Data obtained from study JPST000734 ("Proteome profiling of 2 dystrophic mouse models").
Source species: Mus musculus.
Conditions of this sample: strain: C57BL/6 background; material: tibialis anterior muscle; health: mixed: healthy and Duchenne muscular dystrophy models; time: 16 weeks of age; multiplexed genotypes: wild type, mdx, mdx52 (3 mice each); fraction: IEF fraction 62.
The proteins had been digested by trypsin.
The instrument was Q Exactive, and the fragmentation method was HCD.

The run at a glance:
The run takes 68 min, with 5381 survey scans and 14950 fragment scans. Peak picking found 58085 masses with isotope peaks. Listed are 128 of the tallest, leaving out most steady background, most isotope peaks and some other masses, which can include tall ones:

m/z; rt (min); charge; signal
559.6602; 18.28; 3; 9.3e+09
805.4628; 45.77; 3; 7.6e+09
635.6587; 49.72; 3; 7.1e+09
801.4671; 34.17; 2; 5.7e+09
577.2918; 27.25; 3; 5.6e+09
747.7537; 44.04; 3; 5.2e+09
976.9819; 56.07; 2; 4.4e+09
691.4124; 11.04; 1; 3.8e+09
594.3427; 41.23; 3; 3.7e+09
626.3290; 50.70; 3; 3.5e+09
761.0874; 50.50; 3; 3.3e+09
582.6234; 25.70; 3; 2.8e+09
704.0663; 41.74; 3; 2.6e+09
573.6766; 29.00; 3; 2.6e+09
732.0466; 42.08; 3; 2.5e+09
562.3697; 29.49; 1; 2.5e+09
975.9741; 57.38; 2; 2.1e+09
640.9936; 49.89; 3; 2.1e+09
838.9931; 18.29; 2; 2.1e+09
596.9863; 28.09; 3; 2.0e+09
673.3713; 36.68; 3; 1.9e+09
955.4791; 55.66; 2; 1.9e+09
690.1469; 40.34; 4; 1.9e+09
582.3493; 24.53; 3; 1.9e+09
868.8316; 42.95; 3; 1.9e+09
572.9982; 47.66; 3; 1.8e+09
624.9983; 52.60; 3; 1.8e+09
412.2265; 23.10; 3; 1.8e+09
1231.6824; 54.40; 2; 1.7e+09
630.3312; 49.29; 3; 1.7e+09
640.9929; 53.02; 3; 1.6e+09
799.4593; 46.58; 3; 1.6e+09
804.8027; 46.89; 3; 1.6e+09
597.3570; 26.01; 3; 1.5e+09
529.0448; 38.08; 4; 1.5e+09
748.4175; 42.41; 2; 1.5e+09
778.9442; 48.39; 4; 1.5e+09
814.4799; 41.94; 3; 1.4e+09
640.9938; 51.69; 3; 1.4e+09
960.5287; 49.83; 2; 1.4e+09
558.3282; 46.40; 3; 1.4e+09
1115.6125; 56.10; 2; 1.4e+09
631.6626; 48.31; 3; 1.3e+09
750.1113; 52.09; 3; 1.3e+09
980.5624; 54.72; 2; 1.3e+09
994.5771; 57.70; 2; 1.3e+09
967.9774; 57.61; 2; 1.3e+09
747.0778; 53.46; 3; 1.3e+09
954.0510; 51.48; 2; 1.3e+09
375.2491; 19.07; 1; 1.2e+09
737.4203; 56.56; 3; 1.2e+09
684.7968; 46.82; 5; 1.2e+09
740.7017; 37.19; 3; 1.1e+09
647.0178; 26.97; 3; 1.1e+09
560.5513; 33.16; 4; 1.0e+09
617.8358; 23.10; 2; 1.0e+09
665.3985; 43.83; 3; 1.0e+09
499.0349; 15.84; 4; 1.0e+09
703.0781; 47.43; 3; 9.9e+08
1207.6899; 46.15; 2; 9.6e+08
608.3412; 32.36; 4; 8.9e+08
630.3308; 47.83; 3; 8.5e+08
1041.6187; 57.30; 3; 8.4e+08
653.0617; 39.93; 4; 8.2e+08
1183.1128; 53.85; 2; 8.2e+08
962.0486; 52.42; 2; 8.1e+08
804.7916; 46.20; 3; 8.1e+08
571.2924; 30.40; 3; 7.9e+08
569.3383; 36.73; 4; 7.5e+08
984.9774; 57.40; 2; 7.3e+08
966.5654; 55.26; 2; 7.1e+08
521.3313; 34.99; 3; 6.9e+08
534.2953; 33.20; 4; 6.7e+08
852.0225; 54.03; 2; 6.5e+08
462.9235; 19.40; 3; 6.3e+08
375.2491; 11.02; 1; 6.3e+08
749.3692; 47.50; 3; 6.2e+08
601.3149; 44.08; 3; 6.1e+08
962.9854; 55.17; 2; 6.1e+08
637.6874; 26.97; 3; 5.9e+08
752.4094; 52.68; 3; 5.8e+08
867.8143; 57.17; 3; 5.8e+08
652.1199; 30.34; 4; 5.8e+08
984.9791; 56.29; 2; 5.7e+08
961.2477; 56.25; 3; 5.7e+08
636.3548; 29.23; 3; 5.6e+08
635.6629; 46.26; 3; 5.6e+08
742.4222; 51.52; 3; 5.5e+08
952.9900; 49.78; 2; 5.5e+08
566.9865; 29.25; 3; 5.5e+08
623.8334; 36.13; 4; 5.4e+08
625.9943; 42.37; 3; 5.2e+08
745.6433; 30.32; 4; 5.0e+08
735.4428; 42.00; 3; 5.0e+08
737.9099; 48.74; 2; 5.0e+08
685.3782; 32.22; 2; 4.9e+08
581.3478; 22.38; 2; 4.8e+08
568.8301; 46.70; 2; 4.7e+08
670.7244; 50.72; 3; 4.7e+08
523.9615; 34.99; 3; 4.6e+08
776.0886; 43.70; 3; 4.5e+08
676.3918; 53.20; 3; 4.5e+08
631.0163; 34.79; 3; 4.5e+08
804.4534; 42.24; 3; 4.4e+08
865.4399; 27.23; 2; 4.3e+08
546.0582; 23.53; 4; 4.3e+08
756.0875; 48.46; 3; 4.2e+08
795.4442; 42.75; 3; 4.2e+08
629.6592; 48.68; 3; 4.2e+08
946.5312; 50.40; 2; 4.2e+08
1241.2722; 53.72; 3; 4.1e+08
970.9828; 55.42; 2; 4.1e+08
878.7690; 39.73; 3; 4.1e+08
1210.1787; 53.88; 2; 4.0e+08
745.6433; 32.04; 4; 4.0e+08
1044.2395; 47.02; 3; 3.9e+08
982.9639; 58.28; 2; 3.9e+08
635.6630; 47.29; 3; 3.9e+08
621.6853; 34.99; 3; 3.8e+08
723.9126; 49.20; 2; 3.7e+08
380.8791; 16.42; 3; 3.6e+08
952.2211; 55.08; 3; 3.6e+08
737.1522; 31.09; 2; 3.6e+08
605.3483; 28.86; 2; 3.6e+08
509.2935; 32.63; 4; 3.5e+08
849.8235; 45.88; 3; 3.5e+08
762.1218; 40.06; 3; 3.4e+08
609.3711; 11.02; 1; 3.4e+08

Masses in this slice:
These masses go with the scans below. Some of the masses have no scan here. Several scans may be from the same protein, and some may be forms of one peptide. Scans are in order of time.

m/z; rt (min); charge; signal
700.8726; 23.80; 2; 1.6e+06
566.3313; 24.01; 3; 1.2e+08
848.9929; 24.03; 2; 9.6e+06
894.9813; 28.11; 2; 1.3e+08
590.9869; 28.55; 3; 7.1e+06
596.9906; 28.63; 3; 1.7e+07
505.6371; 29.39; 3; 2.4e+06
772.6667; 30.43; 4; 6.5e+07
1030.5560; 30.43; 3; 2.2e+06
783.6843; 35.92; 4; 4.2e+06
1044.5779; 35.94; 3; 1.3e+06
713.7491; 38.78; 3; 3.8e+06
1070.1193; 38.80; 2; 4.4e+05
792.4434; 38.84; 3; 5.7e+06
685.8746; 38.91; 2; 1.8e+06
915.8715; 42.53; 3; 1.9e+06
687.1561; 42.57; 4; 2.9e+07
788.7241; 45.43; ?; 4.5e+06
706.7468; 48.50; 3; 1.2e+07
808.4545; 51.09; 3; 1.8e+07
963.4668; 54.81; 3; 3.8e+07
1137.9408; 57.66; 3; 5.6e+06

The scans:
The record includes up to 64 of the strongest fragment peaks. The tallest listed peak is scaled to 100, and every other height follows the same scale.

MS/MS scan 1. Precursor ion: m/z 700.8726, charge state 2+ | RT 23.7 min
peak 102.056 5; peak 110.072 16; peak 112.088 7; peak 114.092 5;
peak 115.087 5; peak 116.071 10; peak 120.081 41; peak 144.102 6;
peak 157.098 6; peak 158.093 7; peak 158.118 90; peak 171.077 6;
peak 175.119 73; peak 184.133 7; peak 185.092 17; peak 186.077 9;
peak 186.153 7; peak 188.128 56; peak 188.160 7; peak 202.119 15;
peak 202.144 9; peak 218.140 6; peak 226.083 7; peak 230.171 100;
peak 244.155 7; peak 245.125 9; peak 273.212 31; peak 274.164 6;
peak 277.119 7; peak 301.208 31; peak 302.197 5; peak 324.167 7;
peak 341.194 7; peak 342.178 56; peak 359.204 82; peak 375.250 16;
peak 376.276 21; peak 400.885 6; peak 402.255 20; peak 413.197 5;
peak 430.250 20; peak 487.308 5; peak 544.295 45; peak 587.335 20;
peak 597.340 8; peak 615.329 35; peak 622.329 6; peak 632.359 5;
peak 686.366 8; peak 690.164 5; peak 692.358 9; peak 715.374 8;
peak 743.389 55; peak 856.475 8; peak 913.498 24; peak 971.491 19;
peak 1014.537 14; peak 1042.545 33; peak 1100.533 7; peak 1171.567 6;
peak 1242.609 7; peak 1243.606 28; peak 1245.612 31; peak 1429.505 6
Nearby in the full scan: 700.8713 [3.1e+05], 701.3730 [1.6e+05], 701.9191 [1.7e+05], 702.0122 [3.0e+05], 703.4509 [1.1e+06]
Putative IDs:
#1 [TMT6plex]-AENAAGIGEPSR: 0.99
From: Titin (Ttn, A2ASS6)
Annotation:
mz,ion
175.119,y1 +R
359.204,y3 +PS
715.374,y7
971.491,y10 +NAA
1100.533,y11 +E
301.208,b1 +[TMT6plex]-A
430.250,b2 +E
544.295,b3 +N
615.329,b4 +A
686.366,b5 +A
743.389,b6 +G
856.475,b7 +I
913.498,b8 +G
1042.545,b9 +E
158.093,y1-NH3
245.125,y2-NH3
341.194,y3-H2O
342.178,y3-NH3
273.212,a1
402.255,a2
587.335,a4
1014.537,a9
692.358,prec-NH3++
157.098,internal PS-CO
185.092,internal PS
102.056,imm. E
112.088,imm. R-NH3
230.171,whole tag

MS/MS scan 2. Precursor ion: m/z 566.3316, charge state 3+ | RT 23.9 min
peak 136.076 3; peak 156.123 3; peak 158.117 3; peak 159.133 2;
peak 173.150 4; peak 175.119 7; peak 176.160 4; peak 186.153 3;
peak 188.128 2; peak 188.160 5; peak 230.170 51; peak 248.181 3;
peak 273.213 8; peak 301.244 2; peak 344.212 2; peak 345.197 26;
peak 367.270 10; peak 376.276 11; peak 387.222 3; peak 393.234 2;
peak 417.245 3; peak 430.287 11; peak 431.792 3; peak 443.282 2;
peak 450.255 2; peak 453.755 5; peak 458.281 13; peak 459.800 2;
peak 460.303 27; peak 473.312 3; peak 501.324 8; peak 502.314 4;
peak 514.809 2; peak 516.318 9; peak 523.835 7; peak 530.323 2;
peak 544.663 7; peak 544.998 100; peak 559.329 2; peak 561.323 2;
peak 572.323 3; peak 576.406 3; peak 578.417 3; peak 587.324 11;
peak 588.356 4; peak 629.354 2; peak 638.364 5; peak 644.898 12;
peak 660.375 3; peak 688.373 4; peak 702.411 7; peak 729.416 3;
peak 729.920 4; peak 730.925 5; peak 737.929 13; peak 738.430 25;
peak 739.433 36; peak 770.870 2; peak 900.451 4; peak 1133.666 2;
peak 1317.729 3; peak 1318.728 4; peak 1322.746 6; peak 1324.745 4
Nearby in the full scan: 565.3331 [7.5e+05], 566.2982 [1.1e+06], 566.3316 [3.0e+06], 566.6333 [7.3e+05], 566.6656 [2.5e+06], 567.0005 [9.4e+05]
Putative IDs:
#1 [TMT6plex]-DIETM[Oxidation]EK[TMT6plex]K[TMT6plex]: 0.95
From: Titin (Ttn, A2ASS6)
Annotation:
mz,ion
376.276,y1 +K[TMT6plex]
367.270,y2++ +K[TMT6plex]
431.792,y3++ +E
345.197,b1 +[TMT6plex]-D
458.281,b2 +I
587.324,b3 +E
688.373,b4 +T
900.451,b6-CH4SO
430.287,a2
559.329,a3
660.375,a4
544.998,prec-CH4SO+++
230.170,whole tag

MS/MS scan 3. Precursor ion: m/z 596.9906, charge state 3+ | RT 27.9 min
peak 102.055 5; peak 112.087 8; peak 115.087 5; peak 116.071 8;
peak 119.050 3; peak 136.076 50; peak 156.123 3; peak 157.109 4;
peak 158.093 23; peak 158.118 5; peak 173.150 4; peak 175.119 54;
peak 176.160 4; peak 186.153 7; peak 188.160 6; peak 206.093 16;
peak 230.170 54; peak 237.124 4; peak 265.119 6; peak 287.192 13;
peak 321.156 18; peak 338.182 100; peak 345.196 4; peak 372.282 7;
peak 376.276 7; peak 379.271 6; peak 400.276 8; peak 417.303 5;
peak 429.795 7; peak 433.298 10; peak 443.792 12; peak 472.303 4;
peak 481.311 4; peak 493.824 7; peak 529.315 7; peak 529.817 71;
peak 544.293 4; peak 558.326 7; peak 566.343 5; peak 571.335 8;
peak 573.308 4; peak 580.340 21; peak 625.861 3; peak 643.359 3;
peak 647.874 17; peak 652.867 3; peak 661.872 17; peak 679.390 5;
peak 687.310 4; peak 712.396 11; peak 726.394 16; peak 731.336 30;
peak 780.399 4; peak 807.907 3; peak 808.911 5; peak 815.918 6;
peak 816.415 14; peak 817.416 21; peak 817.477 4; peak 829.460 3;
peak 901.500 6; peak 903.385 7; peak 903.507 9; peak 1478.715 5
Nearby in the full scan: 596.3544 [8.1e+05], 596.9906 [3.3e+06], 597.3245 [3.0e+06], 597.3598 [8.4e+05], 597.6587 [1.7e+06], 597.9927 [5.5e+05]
Putative IDs:
#1 [TMT6plex]-GLK[TMT6plex]EGDTYEYR: 0.99
From: Titin (Ttn, A2ASS6)
Annotation:
mz,ion
175.119,y1 +R
338.182,y2 +Y
731.336,y5 +TYE
903.385,y7 +GD
287.192,b1 +[TMT6plex]-G
400.276,b2 +L
379.271,b3++ +K[TMT6plex]
443.792,b4++ +E
472.303,b5++ +G
529.817,b6++ +D
580.340,b7++ +T
661.872,b8++ +Y
726.394,b9++ +E
157.109,y1-H2O
158.093,y1-NH3
321.156,y2-NH3
571.335,b7-H2O++
652.867,b8-H2O++
372.282,a2
237.124,internal TY-CO
265.119,internal TY
102.055,imm. E
112.087,imm. R-NH3
136.076,imm. Y
230.170,whole tag

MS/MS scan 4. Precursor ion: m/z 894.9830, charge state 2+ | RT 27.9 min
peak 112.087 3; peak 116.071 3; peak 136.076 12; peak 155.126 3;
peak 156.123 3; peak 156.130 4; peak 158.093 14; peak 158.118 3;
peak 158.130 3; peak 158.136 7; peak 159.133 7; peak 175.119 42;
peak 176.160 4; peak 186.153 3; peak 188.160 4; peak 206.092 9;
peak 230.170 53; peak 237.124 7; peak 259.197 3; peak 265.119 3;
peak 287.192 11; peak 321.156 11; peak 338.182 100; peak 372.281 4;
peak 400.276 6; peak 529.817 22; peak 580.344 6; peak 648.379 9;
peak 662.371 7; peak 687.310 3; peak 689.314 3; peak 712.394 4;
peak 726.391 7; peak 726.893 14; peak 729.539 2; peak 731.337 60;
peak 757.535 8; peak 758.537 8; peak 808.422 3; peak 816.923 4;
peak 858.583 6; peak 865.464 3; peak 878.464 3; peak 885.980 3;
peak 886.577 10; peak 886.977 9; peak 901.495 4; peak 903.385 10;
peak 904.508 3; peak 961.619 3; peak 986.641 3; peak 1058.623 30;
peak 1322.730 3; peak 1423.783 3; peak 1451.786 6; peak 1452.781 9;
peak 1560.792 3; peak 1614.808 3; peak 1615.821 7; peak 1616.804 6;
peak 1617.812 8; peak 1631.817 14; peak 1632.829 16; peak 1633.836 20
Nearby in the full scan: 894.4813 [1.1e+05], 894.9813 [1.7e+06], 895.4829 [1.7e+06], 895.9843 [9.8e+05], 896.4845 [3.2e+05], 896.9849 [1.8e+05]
Same neutral mass as scan 3, in a different charge state and at about the same time. Shared peaks include that scan's b2, b6++, b7++, b9++, y1, y2, y5 and y7.
Putative IDs:
#1 [TMT6plex]-GLK[TMT6plex]EGDTYEYR: 0.99
From: Titin (Ttn, A2ASS6)
Annotation:
mz,ion
175.119,y1 +R
338.182,y2 +Y
731.337,y5 +TYE
903.385,y7 +GD
287.192,b1 +[TMT6plex]-G
400.276,b2 +L
757.535,b3 +K[TMT6plex]
886.577,b4 +E
1058.623,b6 +GD
529.817,b6++
580.344,b7++ +T
1322.730,b8 +Y
1451.786,b9 +E
726.391,b9++
158.093,y1-NH3
321.156,y2-NH3
259.197,a1
372.281,a2
729.539,a3
858.583,a4
1423.783,a9
885.980,prec-H2O++
237.124,internal TY-CO
265.119,internal TY
112.087,imm. R-NH3
136.076,imm. Y
230.170,whole tag
1452.781,b9 13C

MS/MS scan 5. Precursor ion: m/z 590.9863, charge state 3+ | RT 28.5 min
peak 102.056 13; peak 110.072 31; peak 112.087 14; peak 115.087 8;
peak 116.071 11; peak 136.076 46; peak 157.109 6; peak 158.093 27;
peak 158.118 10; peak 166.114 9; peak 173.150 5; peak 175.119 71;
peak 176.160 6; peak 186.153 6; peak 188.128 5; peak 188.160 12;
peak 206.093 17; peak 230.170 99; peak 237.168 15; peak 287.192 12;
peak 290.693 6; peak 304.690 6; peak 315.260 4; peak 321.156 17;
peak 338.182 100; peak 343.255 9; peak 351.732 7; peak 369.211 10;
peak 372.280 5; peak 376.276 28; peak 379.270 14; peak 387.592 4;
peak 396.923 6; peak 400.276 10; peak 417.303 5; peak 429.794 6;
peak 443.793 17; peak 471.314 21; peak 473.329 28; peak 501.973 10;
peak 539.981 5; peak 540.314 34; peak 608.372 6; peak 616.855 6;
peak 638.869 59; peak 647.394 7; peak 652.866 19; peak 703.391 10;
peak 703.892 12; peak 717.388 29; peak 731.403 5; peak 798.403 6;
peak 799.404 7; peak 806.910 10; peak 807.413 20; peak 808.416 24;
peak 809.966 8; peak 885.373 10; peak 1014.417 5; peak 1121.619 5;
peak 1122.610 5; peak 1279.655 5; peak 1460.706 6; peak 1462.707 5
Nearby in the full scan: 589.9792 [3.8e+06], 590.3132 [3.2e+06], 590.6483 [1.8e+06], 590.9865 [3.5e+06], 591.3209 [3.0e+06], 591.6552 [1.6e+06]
Against scan 3, the neutral mass is about 18.01 Da lighter. Recurring here: that scan's b1, b2, b3++, b4++, y1 and y2. Moved by the same mass, divided by the ion's charge: scan 3's b8++ to 652.866, b9++ to 717.388, y7 to 885.373.
Putative IDs:
#1 [TMT6plex]-GLK[TMT6plex]EGD[Dehydrated]TYEYR: 0.70
#2 [TMT6plex]-GLK[TMT6plex]EGDT[Dehydrated]YEYR: 0.10
#3 other: 0.20
These differ only in where the modification sits.
From: Titin (Ttn, A2ASS6)
Annotation (top candidate):
mz,ion
175.119,y1 +R
338.182,y2 +Y
885.373,y7
1014.417,y8 +E
287.192,b1 +[TMT6plex]-G
400.276,b2 +L
379.270,b3++ +K[TMT6plex]
443.793,b4++ +E
652.866,b8++
717.388,b9++ +E
157.109,y1-H2O
158.093,y1-NH3
321.156,y2-NH3
372.280,a2
102.056,imm. E
112.087,imm. R-NH3
136.076,imm. Y
230.170,whole tag

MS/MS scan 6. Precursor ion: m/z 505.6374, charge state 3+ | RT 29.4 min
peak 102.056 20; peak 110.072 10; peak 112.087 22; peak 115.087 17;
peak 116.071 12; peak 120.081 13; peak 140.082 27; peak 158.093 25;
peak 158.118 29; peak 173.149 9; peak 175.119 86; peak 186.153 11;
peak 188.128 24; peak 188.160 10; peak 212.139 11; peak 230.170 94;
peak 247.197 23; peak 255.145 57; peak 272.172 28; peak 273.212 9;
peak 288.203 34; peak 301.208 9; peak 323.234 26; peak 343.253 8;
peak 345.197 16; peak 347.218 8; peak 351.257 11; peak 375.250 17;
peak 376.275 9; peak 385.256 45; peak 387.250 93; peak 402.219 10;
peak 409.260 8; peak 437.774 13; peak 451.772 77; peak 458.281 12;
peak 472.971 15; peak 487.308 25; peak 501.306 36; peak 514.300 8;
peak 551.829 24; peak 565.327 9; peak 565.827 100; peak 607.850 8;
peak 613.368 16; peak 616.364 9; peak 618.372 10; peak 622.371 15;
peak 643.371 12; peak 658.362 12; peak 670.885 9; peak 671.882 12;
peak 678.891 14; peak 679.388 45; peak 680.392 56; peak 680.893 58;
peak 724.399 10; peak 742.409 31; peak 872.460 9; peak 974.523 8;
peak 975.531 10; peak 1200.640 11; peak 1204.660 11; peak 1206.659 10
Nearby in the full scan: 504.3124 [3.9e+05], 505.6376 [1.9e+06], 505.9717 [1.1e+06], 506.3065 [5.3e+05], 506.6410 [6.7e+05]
Putative IDs:
#1 [TMT6plex]-AK[TMT6plex]DEVELPR: 0.99
From: Titin (Ttn, A2ASS6)
Annotation:
mz,ion
175.119,y1 +R
272.172,y2 +P
385.256,y3 +L
514.300,y4 +E
613.368,y5 +V
742.409,y6 +E
607.850,y8++ +K[TMT6plex]D
301.208,b1 +[TMT6plex]-A
387.250,b3++ +K[TMT6plex]D
451.772,b4++ +E
501.306,b5++ +V
565.827,b6++ +E
622.371,b7++ +L
158.093,y1-NH3
255.145,y2-NH3
724.399,y6-H2O
273.212,a1
102.056,imm. E
112.087,imm. R-NH3
230.170,whole tag

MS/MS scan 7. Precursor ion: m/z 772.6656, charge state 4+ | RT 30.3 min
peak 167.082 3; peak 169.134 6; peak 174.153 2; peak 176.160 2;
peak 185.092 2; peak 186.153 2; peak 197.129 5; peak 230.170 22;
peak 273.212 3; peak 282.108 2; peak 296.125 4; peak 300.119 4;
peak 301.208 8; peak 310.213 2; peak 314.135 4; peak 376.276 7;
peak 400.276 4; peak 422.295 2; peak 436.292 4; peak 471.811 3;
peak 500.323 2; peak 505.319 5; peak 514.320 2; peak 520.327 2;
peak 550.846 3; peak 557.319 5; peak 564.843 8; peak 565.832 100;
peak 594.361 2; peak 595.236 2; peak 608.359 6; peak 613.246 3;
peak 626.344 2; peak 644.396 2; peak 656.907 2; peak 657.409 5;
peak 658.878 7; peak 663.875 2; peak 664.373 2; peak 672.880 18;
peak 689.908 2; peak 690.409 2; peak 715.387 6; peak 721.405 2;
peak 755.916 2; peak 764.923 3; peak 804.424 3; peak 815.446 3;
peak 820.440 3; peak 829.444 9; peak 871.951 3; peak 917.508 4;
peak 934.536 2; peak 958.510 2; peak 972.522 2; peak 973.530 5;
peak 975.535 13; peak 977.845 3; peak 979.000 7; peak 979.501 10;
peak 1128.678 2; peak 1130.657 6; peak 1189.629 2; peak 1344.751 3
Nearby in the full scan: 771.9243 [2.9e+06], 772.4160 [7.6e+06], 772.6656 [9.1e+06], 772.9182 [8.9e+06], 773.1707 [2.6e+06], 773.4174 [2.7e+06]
Putative IDs:
#1 [TMT6plex]-AVNK[TMT6plex]AGESEPSEPSDPVLC[Carbamidomethyl]REK[TMT6plex] at M+1: 0.99
From: Titin (Ttn, A2ASS6)
Annotation:
mz,ion
376.276,y1 +K[TMT6plex]
505.319,y2 +E
934.536,y5 +LC[Carbamidomethyl]R
1130.657,y7 +PV
565.832,y7++
715.387,y10++ +PSD
871.951,y13++ +PSE
301.208,b1 +[TMT6plex]-A
400.276,b2 +V
514.320,b3 +N
436.292,b4++ +K[TMT6plex]
471.811,b5++ +A
500.323,b6++ +G
1128.678,b7 +E
564.843,b7++
608.359,b8++ +S
1344.751,b9 +E
672.880,b9++
721.405,b10++ +P
764.923,b11++ +S
829.444,b12++ +E
979.000,b15++ +PSD
644.396,y3-NH3
804.424,y4-NH3
917.508,y5-NH3
557.319,y7-NH3++
663.875,b9-H2O++
664.373,b9-NH3++
755.916,b11-H2O++
820.440,b12-H2O++
273.212,a1
167.082,internal PS-H2O
169.134,internal PV-CO
185.092,internal PS
197.129,internal PV
282.108,internal PSD-H2O
296.125,internal SEP-H2O
300.119,internal PSD
310.213,internal PVL
314.135,internal SEP
613.246,internal PSEPSD
626.344,internal PVLC[Carbamidomethyl]R
230.170,whole tag
979.501,b15++ 13C

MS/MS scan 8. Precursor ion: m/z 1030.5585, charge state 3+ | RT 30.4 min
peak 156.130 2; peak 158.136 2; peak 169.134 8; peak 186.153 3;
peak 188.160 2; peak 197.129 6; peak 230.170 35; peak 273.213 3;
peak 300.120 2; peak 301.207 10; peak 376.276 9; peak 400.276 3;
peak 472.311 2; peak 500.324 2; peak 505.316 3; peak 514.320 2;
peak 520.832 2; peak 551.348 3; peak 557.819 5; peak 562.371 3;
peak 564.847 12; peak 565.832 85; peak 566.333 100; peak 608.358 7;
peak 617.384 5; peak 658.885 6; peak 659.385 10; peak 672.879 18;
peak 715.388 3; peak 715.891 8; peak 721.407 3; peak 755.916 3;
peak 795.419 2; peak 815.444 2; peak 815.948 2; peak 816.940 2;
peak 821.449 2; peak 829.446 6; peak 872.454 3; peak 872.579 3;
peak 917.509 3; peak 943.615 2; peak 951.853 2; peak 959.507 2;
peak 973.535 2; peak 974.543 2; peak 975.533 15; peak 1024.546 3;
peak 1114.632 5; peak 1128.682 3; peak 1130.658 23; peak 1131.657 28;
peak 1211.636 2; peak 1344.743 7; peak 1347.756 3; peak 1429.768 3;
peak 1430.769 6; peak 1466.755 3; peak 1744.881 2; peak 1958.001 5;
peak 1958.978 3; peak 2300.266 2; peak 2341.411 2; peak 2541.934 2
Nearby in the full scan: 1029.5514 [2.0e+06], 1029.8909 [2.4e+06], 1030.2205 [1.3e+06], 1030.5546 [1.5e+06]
Putative IDs:
#1 [TMT6plex]-AVNK[TMT6plex]AGESEPSEPSDPVLC[Carbamidomethyl]REK[TMT6plex] at M+3: 0.99
From: Titin (Ttn, A2ASS6)
Annotation:
mz,ion
376.276,y1 +K[TMT6plex]
505.316,y2 +E
821.449,y4 +C[Carbamidomethyl]R
1130.658,y7 +PVL
565.832,y7++
1429.768,y10 +PSD
715.388,y10++
1958.978,y15
301.207,b1 +[TMT6plex]-A
400.276,b2 +V
514.320,b3 +N
500.324,b6++ +K[TMT6plex]AG
1128.682,b7 +E
564.847,b7++
608.358,b8++ +S
1344.743,b9 +E
672.879,b9++
721.407,b10++ +P
829.446,b12++ +SE
917.509,y5-NH3
755.916,b11-H2O++
273.213,a1
169.134,internal PV-CO
197.129,internal PV
300.120,internal PSD
472.311,internal NK[TMT6plex]
230.170,whole tag
566.333,y7++ 13C
715.891,y10++ 13C
1131.657,y7 13C
1430.769,y10 13C

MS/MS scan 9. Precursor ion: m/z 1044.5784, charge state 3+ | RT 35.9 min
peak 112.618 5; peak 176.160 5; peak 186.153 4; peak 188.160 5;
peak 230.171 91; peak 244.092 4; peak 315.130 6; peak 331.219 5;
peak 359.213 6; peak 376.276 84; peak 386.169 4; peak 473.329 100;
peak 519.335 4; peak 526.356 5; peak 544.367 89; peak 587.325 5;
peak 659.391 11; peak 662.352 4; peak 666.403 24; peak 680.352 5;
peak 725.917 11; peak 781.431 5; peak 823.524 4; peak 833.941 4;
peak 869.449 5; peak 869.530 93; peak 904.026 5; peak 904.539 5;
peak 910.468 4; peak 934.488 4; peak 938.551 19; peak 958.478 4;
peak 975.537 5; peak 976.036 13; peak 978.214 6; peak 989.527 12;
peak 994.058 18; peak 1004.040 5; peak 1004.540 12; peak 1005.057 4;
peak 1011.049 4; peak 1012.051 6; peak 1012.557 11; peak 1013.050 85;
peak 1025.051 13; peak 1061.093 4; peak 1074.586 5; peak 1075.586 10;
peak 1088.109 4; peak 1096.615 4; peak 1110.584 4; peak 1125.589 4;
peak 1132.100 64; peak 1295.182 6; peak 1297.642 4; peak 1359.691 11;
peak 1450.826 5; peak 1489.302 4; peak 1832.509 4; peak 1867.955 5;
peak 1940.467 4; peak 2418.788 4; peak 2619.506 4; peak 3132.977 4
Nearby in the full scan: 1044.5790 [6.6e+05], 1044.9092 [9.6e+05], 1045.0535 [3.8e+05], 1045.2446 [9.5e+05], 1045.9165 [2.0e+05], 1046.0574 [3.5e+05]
Putative IDs:
#1 AENAAGIGEPSRATPPTK[TMT6plex]AVDPIDAPK[TMT6plex]: 0.90
From: Titin (Ttn, A2ASS6)
Annotation:
mz,ion
376.276,y1 +K[TMT6plex]
473.329,y2 +P
544.367,y3 +A
659.391,y4 +D
869.530,y6 +PI
315.130,b3 +AEN
386.169,b4 +A
989.527,b18++
1025.051,b19++ +A
1074.586,b20++ +V
1132.100,b21++ +D
526.356,y3-H2O
244.092,internal EN
823.524,internal PPTK[TMT6plex]AV
230.171,whole tag

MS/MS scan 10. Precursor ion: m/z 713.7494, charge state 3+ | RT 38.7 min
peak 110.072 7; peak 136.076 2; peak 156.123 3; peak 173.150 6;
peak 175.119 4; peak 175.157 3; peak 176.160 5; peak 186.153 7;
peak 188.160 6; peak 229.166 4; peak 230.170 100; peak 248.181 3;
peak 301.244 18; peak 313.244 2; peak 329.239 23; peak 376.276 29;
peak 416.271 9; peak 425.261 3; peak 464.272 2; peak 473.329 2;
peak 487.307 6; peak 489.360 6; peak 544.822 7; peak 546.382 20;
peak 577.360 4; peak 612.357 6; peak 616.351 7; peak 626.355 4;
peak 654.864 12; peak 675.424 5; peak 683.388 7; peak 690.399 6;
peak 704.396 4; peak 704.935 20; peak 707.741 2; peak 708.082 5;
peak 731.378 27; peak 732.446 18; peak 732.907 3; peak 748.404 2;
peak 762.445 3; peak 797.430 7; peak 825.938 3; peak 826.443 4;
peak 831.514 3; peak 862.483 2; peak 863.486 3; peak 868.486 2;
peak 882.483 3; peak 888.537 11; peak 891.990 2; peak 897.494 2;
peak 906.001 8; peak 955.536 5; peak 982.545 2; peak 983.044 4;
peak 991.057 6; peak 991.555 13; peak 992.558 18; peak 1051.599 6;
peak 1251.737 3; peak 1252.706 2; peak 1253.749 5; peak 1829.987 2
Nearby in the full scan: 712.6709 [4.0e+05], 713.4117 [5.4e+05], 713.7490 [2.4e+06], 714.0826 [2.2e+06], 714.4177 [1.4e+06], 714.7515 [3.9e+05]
Putative IDs:
#1 [TMT6plex]-VSAEN[Deamidated]K[TMT6plex]YGVGEGLK[TMT6plex]: 0.99
From: Titin (Ttn, A2ASS6)
Annotation:
mz,ion
376.276,y1 +K[TMT6plex]
489.360,y2 +L
546.382,y3 +G
675.424,y4 +E
732.446,y5 +G
831.514,y6 +V
888.537,y7 +G
1051.599,y8 +Y
704.935,y9++ +K[TMT6plex]
762.445,y10++ +N[Deamidated]
862.483,y12++ +AE
906.001,y13++ +S
329.239,b1 +[TMT6plex]-V
416.271,b2 +S
487.307,b3 +A
616.351,b4 +E
731.378,b5 +N[Deamidated]
544.822,b6++ +K[TMT6plex]
626.355,b7++ +Y
654.864,b8++ +G
704.396,b9++ +V
732.907,b10++ +G
797.430,b11++ +E
825.938,b12++ +G
882.483,b13++ +L
897.494,y13-NH3++
301.244,a1
707.741,prec-H2O+++
136.076,imm. Y
230.170,whole tag
708.082,prec-H2O+++ 13C
826.443,b12++ 13C

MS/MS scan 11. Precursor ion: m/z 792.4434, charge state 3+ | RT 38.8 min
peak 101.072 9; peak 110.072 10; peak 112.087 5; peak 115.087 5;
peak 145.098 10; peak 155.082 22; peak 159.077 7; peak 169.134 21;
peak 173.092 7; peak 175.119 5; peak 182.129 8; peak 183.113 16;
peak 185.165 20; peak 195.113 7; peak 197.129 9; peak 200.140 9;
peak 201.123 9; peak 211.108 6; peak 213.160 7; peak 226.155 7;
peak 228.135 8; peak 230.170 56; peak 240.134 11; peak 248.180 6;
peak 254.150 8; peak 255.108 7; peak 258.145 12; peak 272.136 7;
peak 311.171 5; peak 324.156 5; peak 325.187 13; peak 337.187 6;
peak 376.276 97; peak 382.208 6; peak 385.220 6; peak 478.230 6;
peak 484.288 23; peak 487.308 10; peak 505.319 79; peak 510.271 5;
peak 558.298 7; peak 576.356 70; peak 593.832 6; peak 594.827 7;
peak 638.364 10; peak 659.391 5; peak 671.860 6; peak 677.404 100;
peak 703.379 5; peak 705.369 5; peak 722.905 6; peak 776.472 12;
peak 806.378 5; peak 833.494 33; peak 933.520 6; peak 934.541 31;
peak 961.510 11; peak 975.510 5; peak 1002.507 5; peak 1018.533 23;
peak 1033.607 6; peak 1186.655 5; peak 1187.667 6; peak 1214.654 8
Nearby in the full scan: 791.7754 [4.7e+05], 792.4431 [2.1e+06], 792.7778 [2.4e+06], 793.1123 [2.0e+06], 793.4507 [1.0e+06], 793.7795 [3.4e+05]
Putative IDs:
#1 VLDRPGPPEGPVQVTGVTAEK[TMT6plex]: 0.99
From: Titin (Ttn, A2ASS6)
Annotation:
mz,ion
376.276,y1 +K[TMT6plex]
505.319,y2 +E
576.356,y3 +A
677.404,y4 +T
776.472,y5 +V
833.494,y6 +G
934.541,y7 +T
1033.607,y8 +V
213.160,b2 +VL
484.288,b4 +DR
638.364,b6 +PG
961.510,b9 +PPE
1018.533,b10 +G
558.298,b11++ +P
1214.654,b12 +V
671.860,b13++ +Q
487.308,y2-H2O
659.391,y4-H2O
311.171,b6-NH3++
185.165,a2
933.520,a9
1186.655,a12
145.098,internal TA-CO
155.082,internal PG
159.077,internal TG
169.134,internal PV-CO
173.092,internal TA
183.113,internal VT-H2O
195.113,internal PP
197.129,internal PV
200.140,internal VQ-CO
201.123,internal VT
228.135,internal VQ
240.134,internal VTG-H2O
254.150,internal GPV
258.145,internal VTG
272.136,internal DR
324.156,internal PPE
325.187,internal PVQ
382.208,internal GPVQ
385.220,internal LDR
478.230,internal PGPPE
101.072,imm. Q
112.087,imm. R-NH3
230.170,whole tag
1187.667,a12 13C

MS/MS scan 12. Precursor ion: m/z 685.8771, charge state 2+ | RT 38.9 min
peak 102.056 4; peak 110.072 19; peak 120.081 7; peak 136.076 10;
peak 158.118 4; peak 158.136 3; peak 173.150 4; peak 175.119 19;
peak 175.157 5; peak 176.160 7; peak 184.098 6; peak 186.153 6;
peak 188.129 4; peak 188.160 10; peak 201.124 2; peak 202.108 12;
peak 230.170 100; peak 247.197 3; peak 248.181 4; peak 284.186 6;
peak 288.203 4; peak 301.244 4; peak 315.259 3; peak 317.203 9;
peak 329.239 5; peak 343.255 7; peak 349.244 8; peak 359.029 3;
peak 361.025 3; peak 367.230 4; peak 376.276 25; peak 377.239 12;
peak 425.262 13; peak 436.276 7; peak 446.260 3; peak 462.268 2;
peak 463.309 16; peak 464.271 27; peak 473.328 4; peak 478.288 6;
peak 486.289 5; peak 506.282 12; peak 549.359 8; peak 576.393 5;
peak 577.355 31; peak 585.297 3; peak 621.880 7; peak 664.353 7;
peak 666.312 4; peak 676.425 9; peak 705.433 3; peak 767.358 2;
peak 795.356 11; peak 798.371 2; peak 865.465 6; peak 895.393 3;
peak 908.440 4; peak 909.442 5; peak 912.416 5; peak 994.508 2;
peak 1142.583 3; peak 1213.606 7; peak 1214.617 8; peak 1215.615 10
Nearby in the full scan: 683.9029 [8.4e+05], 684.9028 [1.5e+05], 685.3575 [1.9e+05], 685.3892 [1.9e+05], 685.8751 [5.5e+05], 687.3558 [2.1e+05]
Putative IDs:
#1 [TMT6plex]-FEC[Carbamidomethyl]EISK[TMT6plex]: 0.99
From: Titin (Ttn, A2ASS6)
Annotation:
mz,ion
376.276,y1 +K[TMT6plex]
463.309,y2 +S
576.393,y3 +I
705.433,y4 +E
865.465,y5 +C[Carbamidomethyl]
994.508,y6 +E
377.239,b1 +[TMT6plex]-F
506.282,b2 +E
666.312,b3 +C[Carbamidomethyl]
795.356,b4 +E
908.440,b5 +I
349.244,a1
478.288,a2
767.358,a4
102.056,imm. E
120.081,imm. F
230.170,whole tag

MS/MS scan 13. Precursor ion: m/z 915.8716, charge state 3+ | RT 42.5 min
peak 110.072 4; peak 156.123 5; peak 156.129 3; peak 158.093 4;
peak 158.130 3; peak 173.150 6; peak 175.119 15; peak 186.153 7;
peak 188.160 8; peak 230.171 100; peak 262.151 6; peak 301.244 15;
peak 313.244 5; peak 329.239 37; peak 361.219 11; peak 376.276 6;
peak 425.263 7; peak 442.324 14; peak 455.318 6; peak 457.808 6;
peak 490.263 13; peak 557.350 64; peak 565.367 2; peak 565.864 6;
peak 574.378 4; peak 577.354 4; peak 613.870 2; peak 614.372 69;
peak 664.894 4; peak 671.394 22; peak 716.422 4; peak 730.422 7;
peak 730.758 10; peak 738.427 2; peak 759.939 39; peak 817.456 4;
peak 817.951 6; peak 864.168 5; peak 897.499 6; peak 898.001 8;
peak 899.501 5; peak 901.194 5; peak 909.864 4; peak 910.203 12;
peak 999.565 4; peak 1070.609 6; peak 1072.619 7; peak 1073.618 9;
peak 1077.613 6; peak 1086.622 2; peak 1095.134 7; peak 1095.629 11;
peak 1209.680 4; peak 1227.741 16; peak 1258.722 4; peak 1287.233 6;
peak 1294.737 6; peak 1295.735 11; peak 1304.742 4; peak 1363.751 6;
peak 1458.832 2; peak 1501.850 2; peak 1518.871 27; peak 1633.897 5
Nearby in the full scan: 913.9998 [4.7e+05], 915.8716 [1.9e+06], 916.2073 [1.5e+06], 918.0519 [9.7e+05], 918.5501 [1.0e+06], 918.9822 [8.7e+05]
Putative IDs:
#1 [TMT6plex]-VIDK[TMT6plex]PTDTLNITK[TMT6plex]EEVSR: 0.99
From: Titin (Ttn, A2ASS6)
Annotation:
mz,ion
175.119,y1 +R
262.151,y2 +S
361.219,y3 +V
490.263,y4 +E
1077.613,y7 +TK[TMT6plex]E
1304.742,y9 +NI
1518.871,y11 +TL
759.939,y11++
1633.897,y12 +D
817.456,y12++
1095.134,y15++ +K[TMT6plex]PT
730.422,y15+++
329.239,b1 +[TMT6plex]-V
442.324,b2 +I
557.350,b3 +D
457.808,b4++ +K[TMT6plex]
1227.741,b7 +PTD
614.372,b7++
664.894,b8++ +T
158.093,y1-NH3
1501.850,y11-NH3
1086.622,y15-NH3++
301.244,a1
909.864,prec-H2O+++
910.203,prec-NH3+++
455.318,internal K[TMT6plex]P
671.394,internal DK[TMT6plex]PT
230.171,whole tag
730.758,y15+++ 13C
817.951,y12++ 13C
1095.629,y15++ 13C

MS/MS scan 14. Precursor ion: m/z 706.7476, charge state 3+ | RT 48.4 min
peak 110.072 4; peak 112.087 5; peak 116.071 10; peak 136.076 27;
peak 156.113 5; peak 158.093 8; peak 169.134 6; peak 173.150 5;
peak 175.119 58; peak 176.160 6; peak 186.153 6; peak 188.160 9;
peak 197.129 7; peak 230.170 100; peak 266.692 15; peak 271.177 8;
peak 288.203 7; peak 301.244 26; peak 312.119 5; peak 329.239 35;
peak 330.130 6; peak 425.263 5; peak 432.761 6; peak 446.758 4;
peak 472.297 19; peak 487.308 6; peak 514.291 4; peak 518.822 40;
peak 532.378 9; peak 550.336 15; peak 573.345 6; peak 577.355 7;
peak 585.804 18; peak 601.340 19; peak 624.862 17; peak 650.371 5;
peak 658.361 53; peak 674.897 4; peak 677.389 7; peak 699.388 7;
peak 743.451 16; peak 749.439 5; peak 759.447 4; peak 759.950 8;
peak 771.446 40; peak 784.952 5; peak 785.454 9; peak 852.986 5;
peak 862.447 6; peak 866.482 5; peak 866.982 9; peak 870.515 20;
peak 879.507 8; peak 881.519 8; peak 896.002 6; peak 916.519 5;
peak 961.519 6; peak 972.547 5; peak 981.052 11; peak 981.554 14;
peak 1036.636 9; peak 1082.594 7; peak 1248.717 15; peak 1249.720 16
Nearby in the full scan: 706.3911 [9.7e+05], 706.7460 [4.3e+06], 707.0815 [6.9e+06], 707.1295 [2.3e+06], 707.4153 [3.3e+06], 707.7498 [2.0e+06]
Putative IDs:
#1 [TMT6plex]-VE[Methyl]EGIVPDK[TMT6plex]EYVLR: 0.90
From: Titin (Ttn, A2ASS6)
Annotation:
mz,ion
175.119,y1 +R
288.203,y2 +L
550.336,y4 +YV
1036.636,y6 +K[TMT6plex]E
518.822,y6++
1248.717,y8 +PD
624.862,y8++
759.447,y11++ +GIV
329.239,b1 +[TMT6plex]-V
472.297,b2 +E[Methyl]
601.340,b3 +E
658.361,b4 +G
771.446,b5 +I
870.515,b6 +V
1082.594,b8 +PD
784.952,b10++ +K[TMT6plex]E
866.482,b11++ +Y
158.093,y1-NH3
271.177,y2-NH3
301.244,a1
573.345,a3
743.451,a5
169.134,internal VP-CO
197.129,internal VP
312.119,internal E[Methyl]EG-H2O
330.130,internal E[Methyl]EG
487.308,internal K[TMT6plex]E
650.371,internal K[TMT6plex]EY
699.388,internal PDK[TMT6plex]E
749.439,internal K[TMT6plex]EYV
862.447,internal PDK[TMT6plex]EY
961.519,internal PDK[TMT6plex]EYV
112.087,imm. R-NH3
136.076,imm. Y
230.170,whole tag
759.950,y11++ 13C
785.454,b10++ 13C
866.982,b11++ 13C
1249.720,y8 13C

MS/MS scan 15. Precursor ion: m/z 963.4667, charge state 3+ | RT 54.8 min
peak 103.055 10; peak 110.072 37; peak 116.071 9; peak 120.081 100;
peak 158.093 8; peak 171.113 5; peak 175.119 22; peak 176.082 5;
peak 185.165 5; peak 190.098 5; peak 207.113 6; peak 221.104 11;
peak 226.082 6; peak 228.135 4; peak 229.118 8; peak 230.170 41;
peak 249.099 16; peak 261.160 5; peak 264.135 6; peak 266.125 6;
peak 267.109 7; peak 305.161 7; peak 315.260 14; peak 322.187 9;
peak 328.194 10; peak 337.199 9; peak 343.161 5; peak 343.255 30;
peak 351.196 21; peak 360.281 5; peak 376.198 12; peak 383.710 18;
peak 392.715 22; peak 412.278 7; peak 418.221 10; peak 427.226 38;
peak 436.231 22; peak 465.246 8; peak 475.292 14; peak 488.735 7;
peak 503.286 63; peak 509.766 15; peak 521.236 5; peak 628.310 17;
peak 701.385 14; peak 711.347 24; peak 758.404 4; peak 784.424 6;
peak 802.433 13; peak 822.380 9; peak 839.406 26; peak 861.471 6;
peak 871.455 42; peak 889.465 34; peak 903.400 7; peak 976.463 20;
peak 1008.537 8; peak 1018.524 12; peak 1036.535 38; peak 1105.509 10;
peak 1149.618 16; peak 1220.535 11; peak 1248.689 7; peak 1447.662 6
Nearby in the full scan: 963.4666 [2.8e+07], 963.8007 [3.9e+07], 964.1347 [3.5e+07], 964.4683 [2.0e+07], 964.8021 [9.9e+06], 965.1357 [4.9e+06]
Putative IDs:
#1 [TMT6plex]-LC[Carbamidomethyl]PTTSFLVENLDEHQM[Oxidation]YE[Methyl]FR: 0.90
From: Titin (Ttn, A2ASS6)
Annotation:
mz,ion
175.119,y1 +R
322.187,y2 +F
465.246,y3 +E[Methyl]
628.310,y4 +Y
903.400,y6 +QM[Oxidation]
343.255,b1 +[TMT6plex]-L
503.286,b2 +C[Carbamidomethyl]
701.385,b4 +PT
802.433,b5 +T
889.465,b6 +S
1036.535,b7 +F
1149.618,b8 +L
1248.689,b9 +V
158.093,y1-NH3
305.161,y2-NH3
711.347,y5-CH4SO
839.406,y6-CH4SO
976.463,y7-CH4SO
1105.509,y8-CH4SO
1220.535,y9-CH4SO
1447.662,y11-CH4SO
784.424,b5-H2O
871.455,b6-H2O
1018.524,b7-H2O
315.260,a1
475.292,a2
861.471,a6
1008.537,a7
228.135,internal NL
229.118,internal VE
249.099,internal EH-H2O
261.160,internal FL
266.125,internal HQ
267.109,internal EH
343.161,internal VEN
110.072,imm. H
120.081,imm. F
230.170,whole tag

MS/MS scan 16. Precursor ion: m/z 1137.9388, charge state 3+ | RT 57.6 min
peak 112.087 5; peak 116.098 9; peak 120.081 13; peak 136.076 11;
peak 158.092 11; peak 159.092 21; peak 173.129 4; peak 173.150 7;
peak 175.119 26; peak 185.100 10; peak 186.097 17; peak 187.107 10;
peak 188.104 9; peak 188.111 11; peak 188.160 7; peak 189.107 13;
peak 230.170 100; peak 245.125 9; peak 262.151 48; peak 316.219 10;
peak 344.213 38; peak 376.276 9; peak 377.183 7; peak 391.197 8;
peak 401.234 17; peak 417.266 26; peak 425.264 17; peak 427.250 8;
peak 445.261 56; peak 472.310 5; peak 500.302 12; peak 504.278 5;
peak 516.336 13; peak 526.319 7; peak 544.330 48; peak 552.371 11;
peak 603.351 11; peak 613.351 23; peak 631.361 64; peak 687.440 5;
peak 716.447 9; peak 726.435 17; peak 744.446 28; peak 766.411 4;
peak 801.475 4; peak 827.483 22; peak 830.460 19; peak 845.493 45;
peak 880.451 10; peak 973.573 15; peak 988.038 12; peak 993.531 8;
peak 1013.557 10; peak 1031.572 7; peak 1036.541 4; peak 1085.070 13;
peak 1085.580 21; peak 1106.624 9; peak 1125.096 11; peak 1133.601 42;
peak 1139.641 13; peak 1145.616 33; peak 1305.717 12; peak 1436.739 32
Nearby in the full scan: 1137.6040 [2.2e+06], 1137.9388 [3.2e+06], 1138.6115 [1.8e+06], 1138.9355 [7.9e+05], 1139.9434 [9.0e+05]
Putative IDs:
#1 [TMT6plex]-NTVSLTWNPPK[TMT6plex]YDGGSEIINYVLESR at M+1: 0.99
From: Titin (Ttn, A2ASS6)
Annotation:
mz,ion
175.119,y1 +R
262.151,y2 +S
391.197,y3 +E
504.278,y4 +L
603.351,y5 +V
766.411,y6 +Y
880.451,y7 +N
993.531,y8 +I
1106.624,y9 +I
1436.739,y13
1036.541,y16++ +K[TMT6plex]YD
1085.070,y17++ +P
1133.601,y18++ +P
344.213,b1 +[TMT6plex]-N
445.261,b2 +T
544.330,b3 +V
631.361,b4 +S
744.446,b5 +L
845.493,b6 +T
1031.572,b7 +W
1145.616,b8 +N
988.038,b13++
158.092,y1-NH3
245.125,y2-NH3
1125.096,y18-NH3++
427.250,b2-H2O
526.319,b3-H2O
613.351,b4-H2O
726.435,b5-H2O
827.483,b6-H2O
1013.557,b7-H2O
316.219,a1
417.266,a2
516.336,a3
716.447,a5
187.107,internal VS
377.183,internal NYV
552.371,internal PPK[TMT6plex]
830.460,internal PPK[TMT6plex]YD
112.087,imm. R-NH3
136.076,imm. Y
159.092,imm. W
230.170,whole tag
1085.580,y17++ 13C

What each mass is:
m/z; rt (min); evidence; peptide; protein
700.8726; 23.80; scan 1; [TMT6plex]-AENAAGIGEPSR; Ttn
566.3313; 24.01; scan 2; [TMT6plex]-DIETM[Oxidation]EK[TMT6plex]K[TMT6plex]; Ttn
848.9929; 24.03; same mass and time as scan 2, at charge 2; [TMT6plex]-DIETM[Oxidation]EK[TMT6plex]K[TMT6plex]; Ttn
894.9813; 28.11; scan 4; [TMT6plex]-GLK[TMT6plex]EGDTYEYR; Ttn
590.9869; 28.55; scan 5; [TMT6plex]-GLK[TMT6plex]EGD[Dehydrated]TYEYR (site uncertain); Ttn
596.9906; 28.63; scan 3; [TMT6plex]-GLK[TMT6plex]EGDTYEYR; Ttn
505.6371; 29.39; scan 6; [TMT6plex]-AK[TMT6plex]DEVELPR; Ttn
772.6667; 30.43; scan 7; [TMT6plex]-AVNK[TMT6plex]AGESEPSEPSDPVLC[Carbamidomethyl]REK[TMT6plex] at M+1; Ttn
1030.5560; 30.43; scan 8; [TMT6plex]-AVNK[TMT6plex]AGESEPSEPSDPVLC[Carbamidomethyl]REK[TMT6plex] at M+3; Ttn
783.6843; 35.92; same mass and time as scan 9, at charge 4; AENAAGIGEPSRATPPTK[TMT6plex]AVDPIDAPK[TMT6plex]; Ttn
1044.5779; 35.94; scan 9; AENAAGIGEPSRATPPTK[TMT6plex]AVDPIDAPK[TMT6plex]; Ttn
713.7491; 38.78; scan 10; [TMT6plex]-VSAEN[Deamidated]K[TMT6plex]YGVGEGLK[TMT6plex]; Ttn
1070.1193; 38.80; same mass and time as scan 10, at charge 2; [TMT6plex]-VSAEN[Deamidated]K[TMT6plex]YGVGEGLK[TMT6plex]; Ttn
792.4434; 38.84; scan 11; VLDRPGPPEGPVQVTGVTAEK[TMT6plex]; Ttn
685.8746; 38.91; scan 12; [TMT6plex]-FEC[Carbamidomethyl]EISK[TMT6plex]; Ttn
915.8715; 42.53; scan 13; [TMT6plex]-VIDK[TMT6plex]PTDTLNITK[TMT6plex]EEVSR; Ttn
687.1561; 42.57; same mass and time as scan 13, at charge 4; [TMT6plex]-VIDK[TMT6plex]PTDTLNITK[TMT6plex]EEVSR; Ttn
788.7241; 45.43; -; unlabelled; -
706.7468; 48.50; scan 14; [TMT6plex]-VE[Methyl]EGIVPDK[TMT6plex]EYVLR; Ttn
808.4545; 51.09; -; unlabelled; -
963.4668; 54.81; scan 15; [TMT6plex]-LC[Carbamidomethyl]PTTSFLVENLDEHQM[Oxidation]YE[Methyl]FR; Ttn
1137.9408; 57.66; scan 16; [TMT6plex]-NTVSLTWNPPK[TMT6plex]YDGGSEIINYVLESR at M+1; Ttn

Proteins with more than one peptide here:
- Scans 1, 2, 3, 4, 5, 6, 7, 8, 9, 10, 11, 12, 13, 14, 15 and 16: 13 peptides of Titin (Ttn, A2ASS6). These scans cover residues 14182-14188, 14531-14538, 15848-15869, 16135-16148, 16445-16471, 17137-17157, 17227-17244, 18520-18545, 18569-18579, 21939-21952, 25405-25413 and 25504-25524 of its 35213 residues.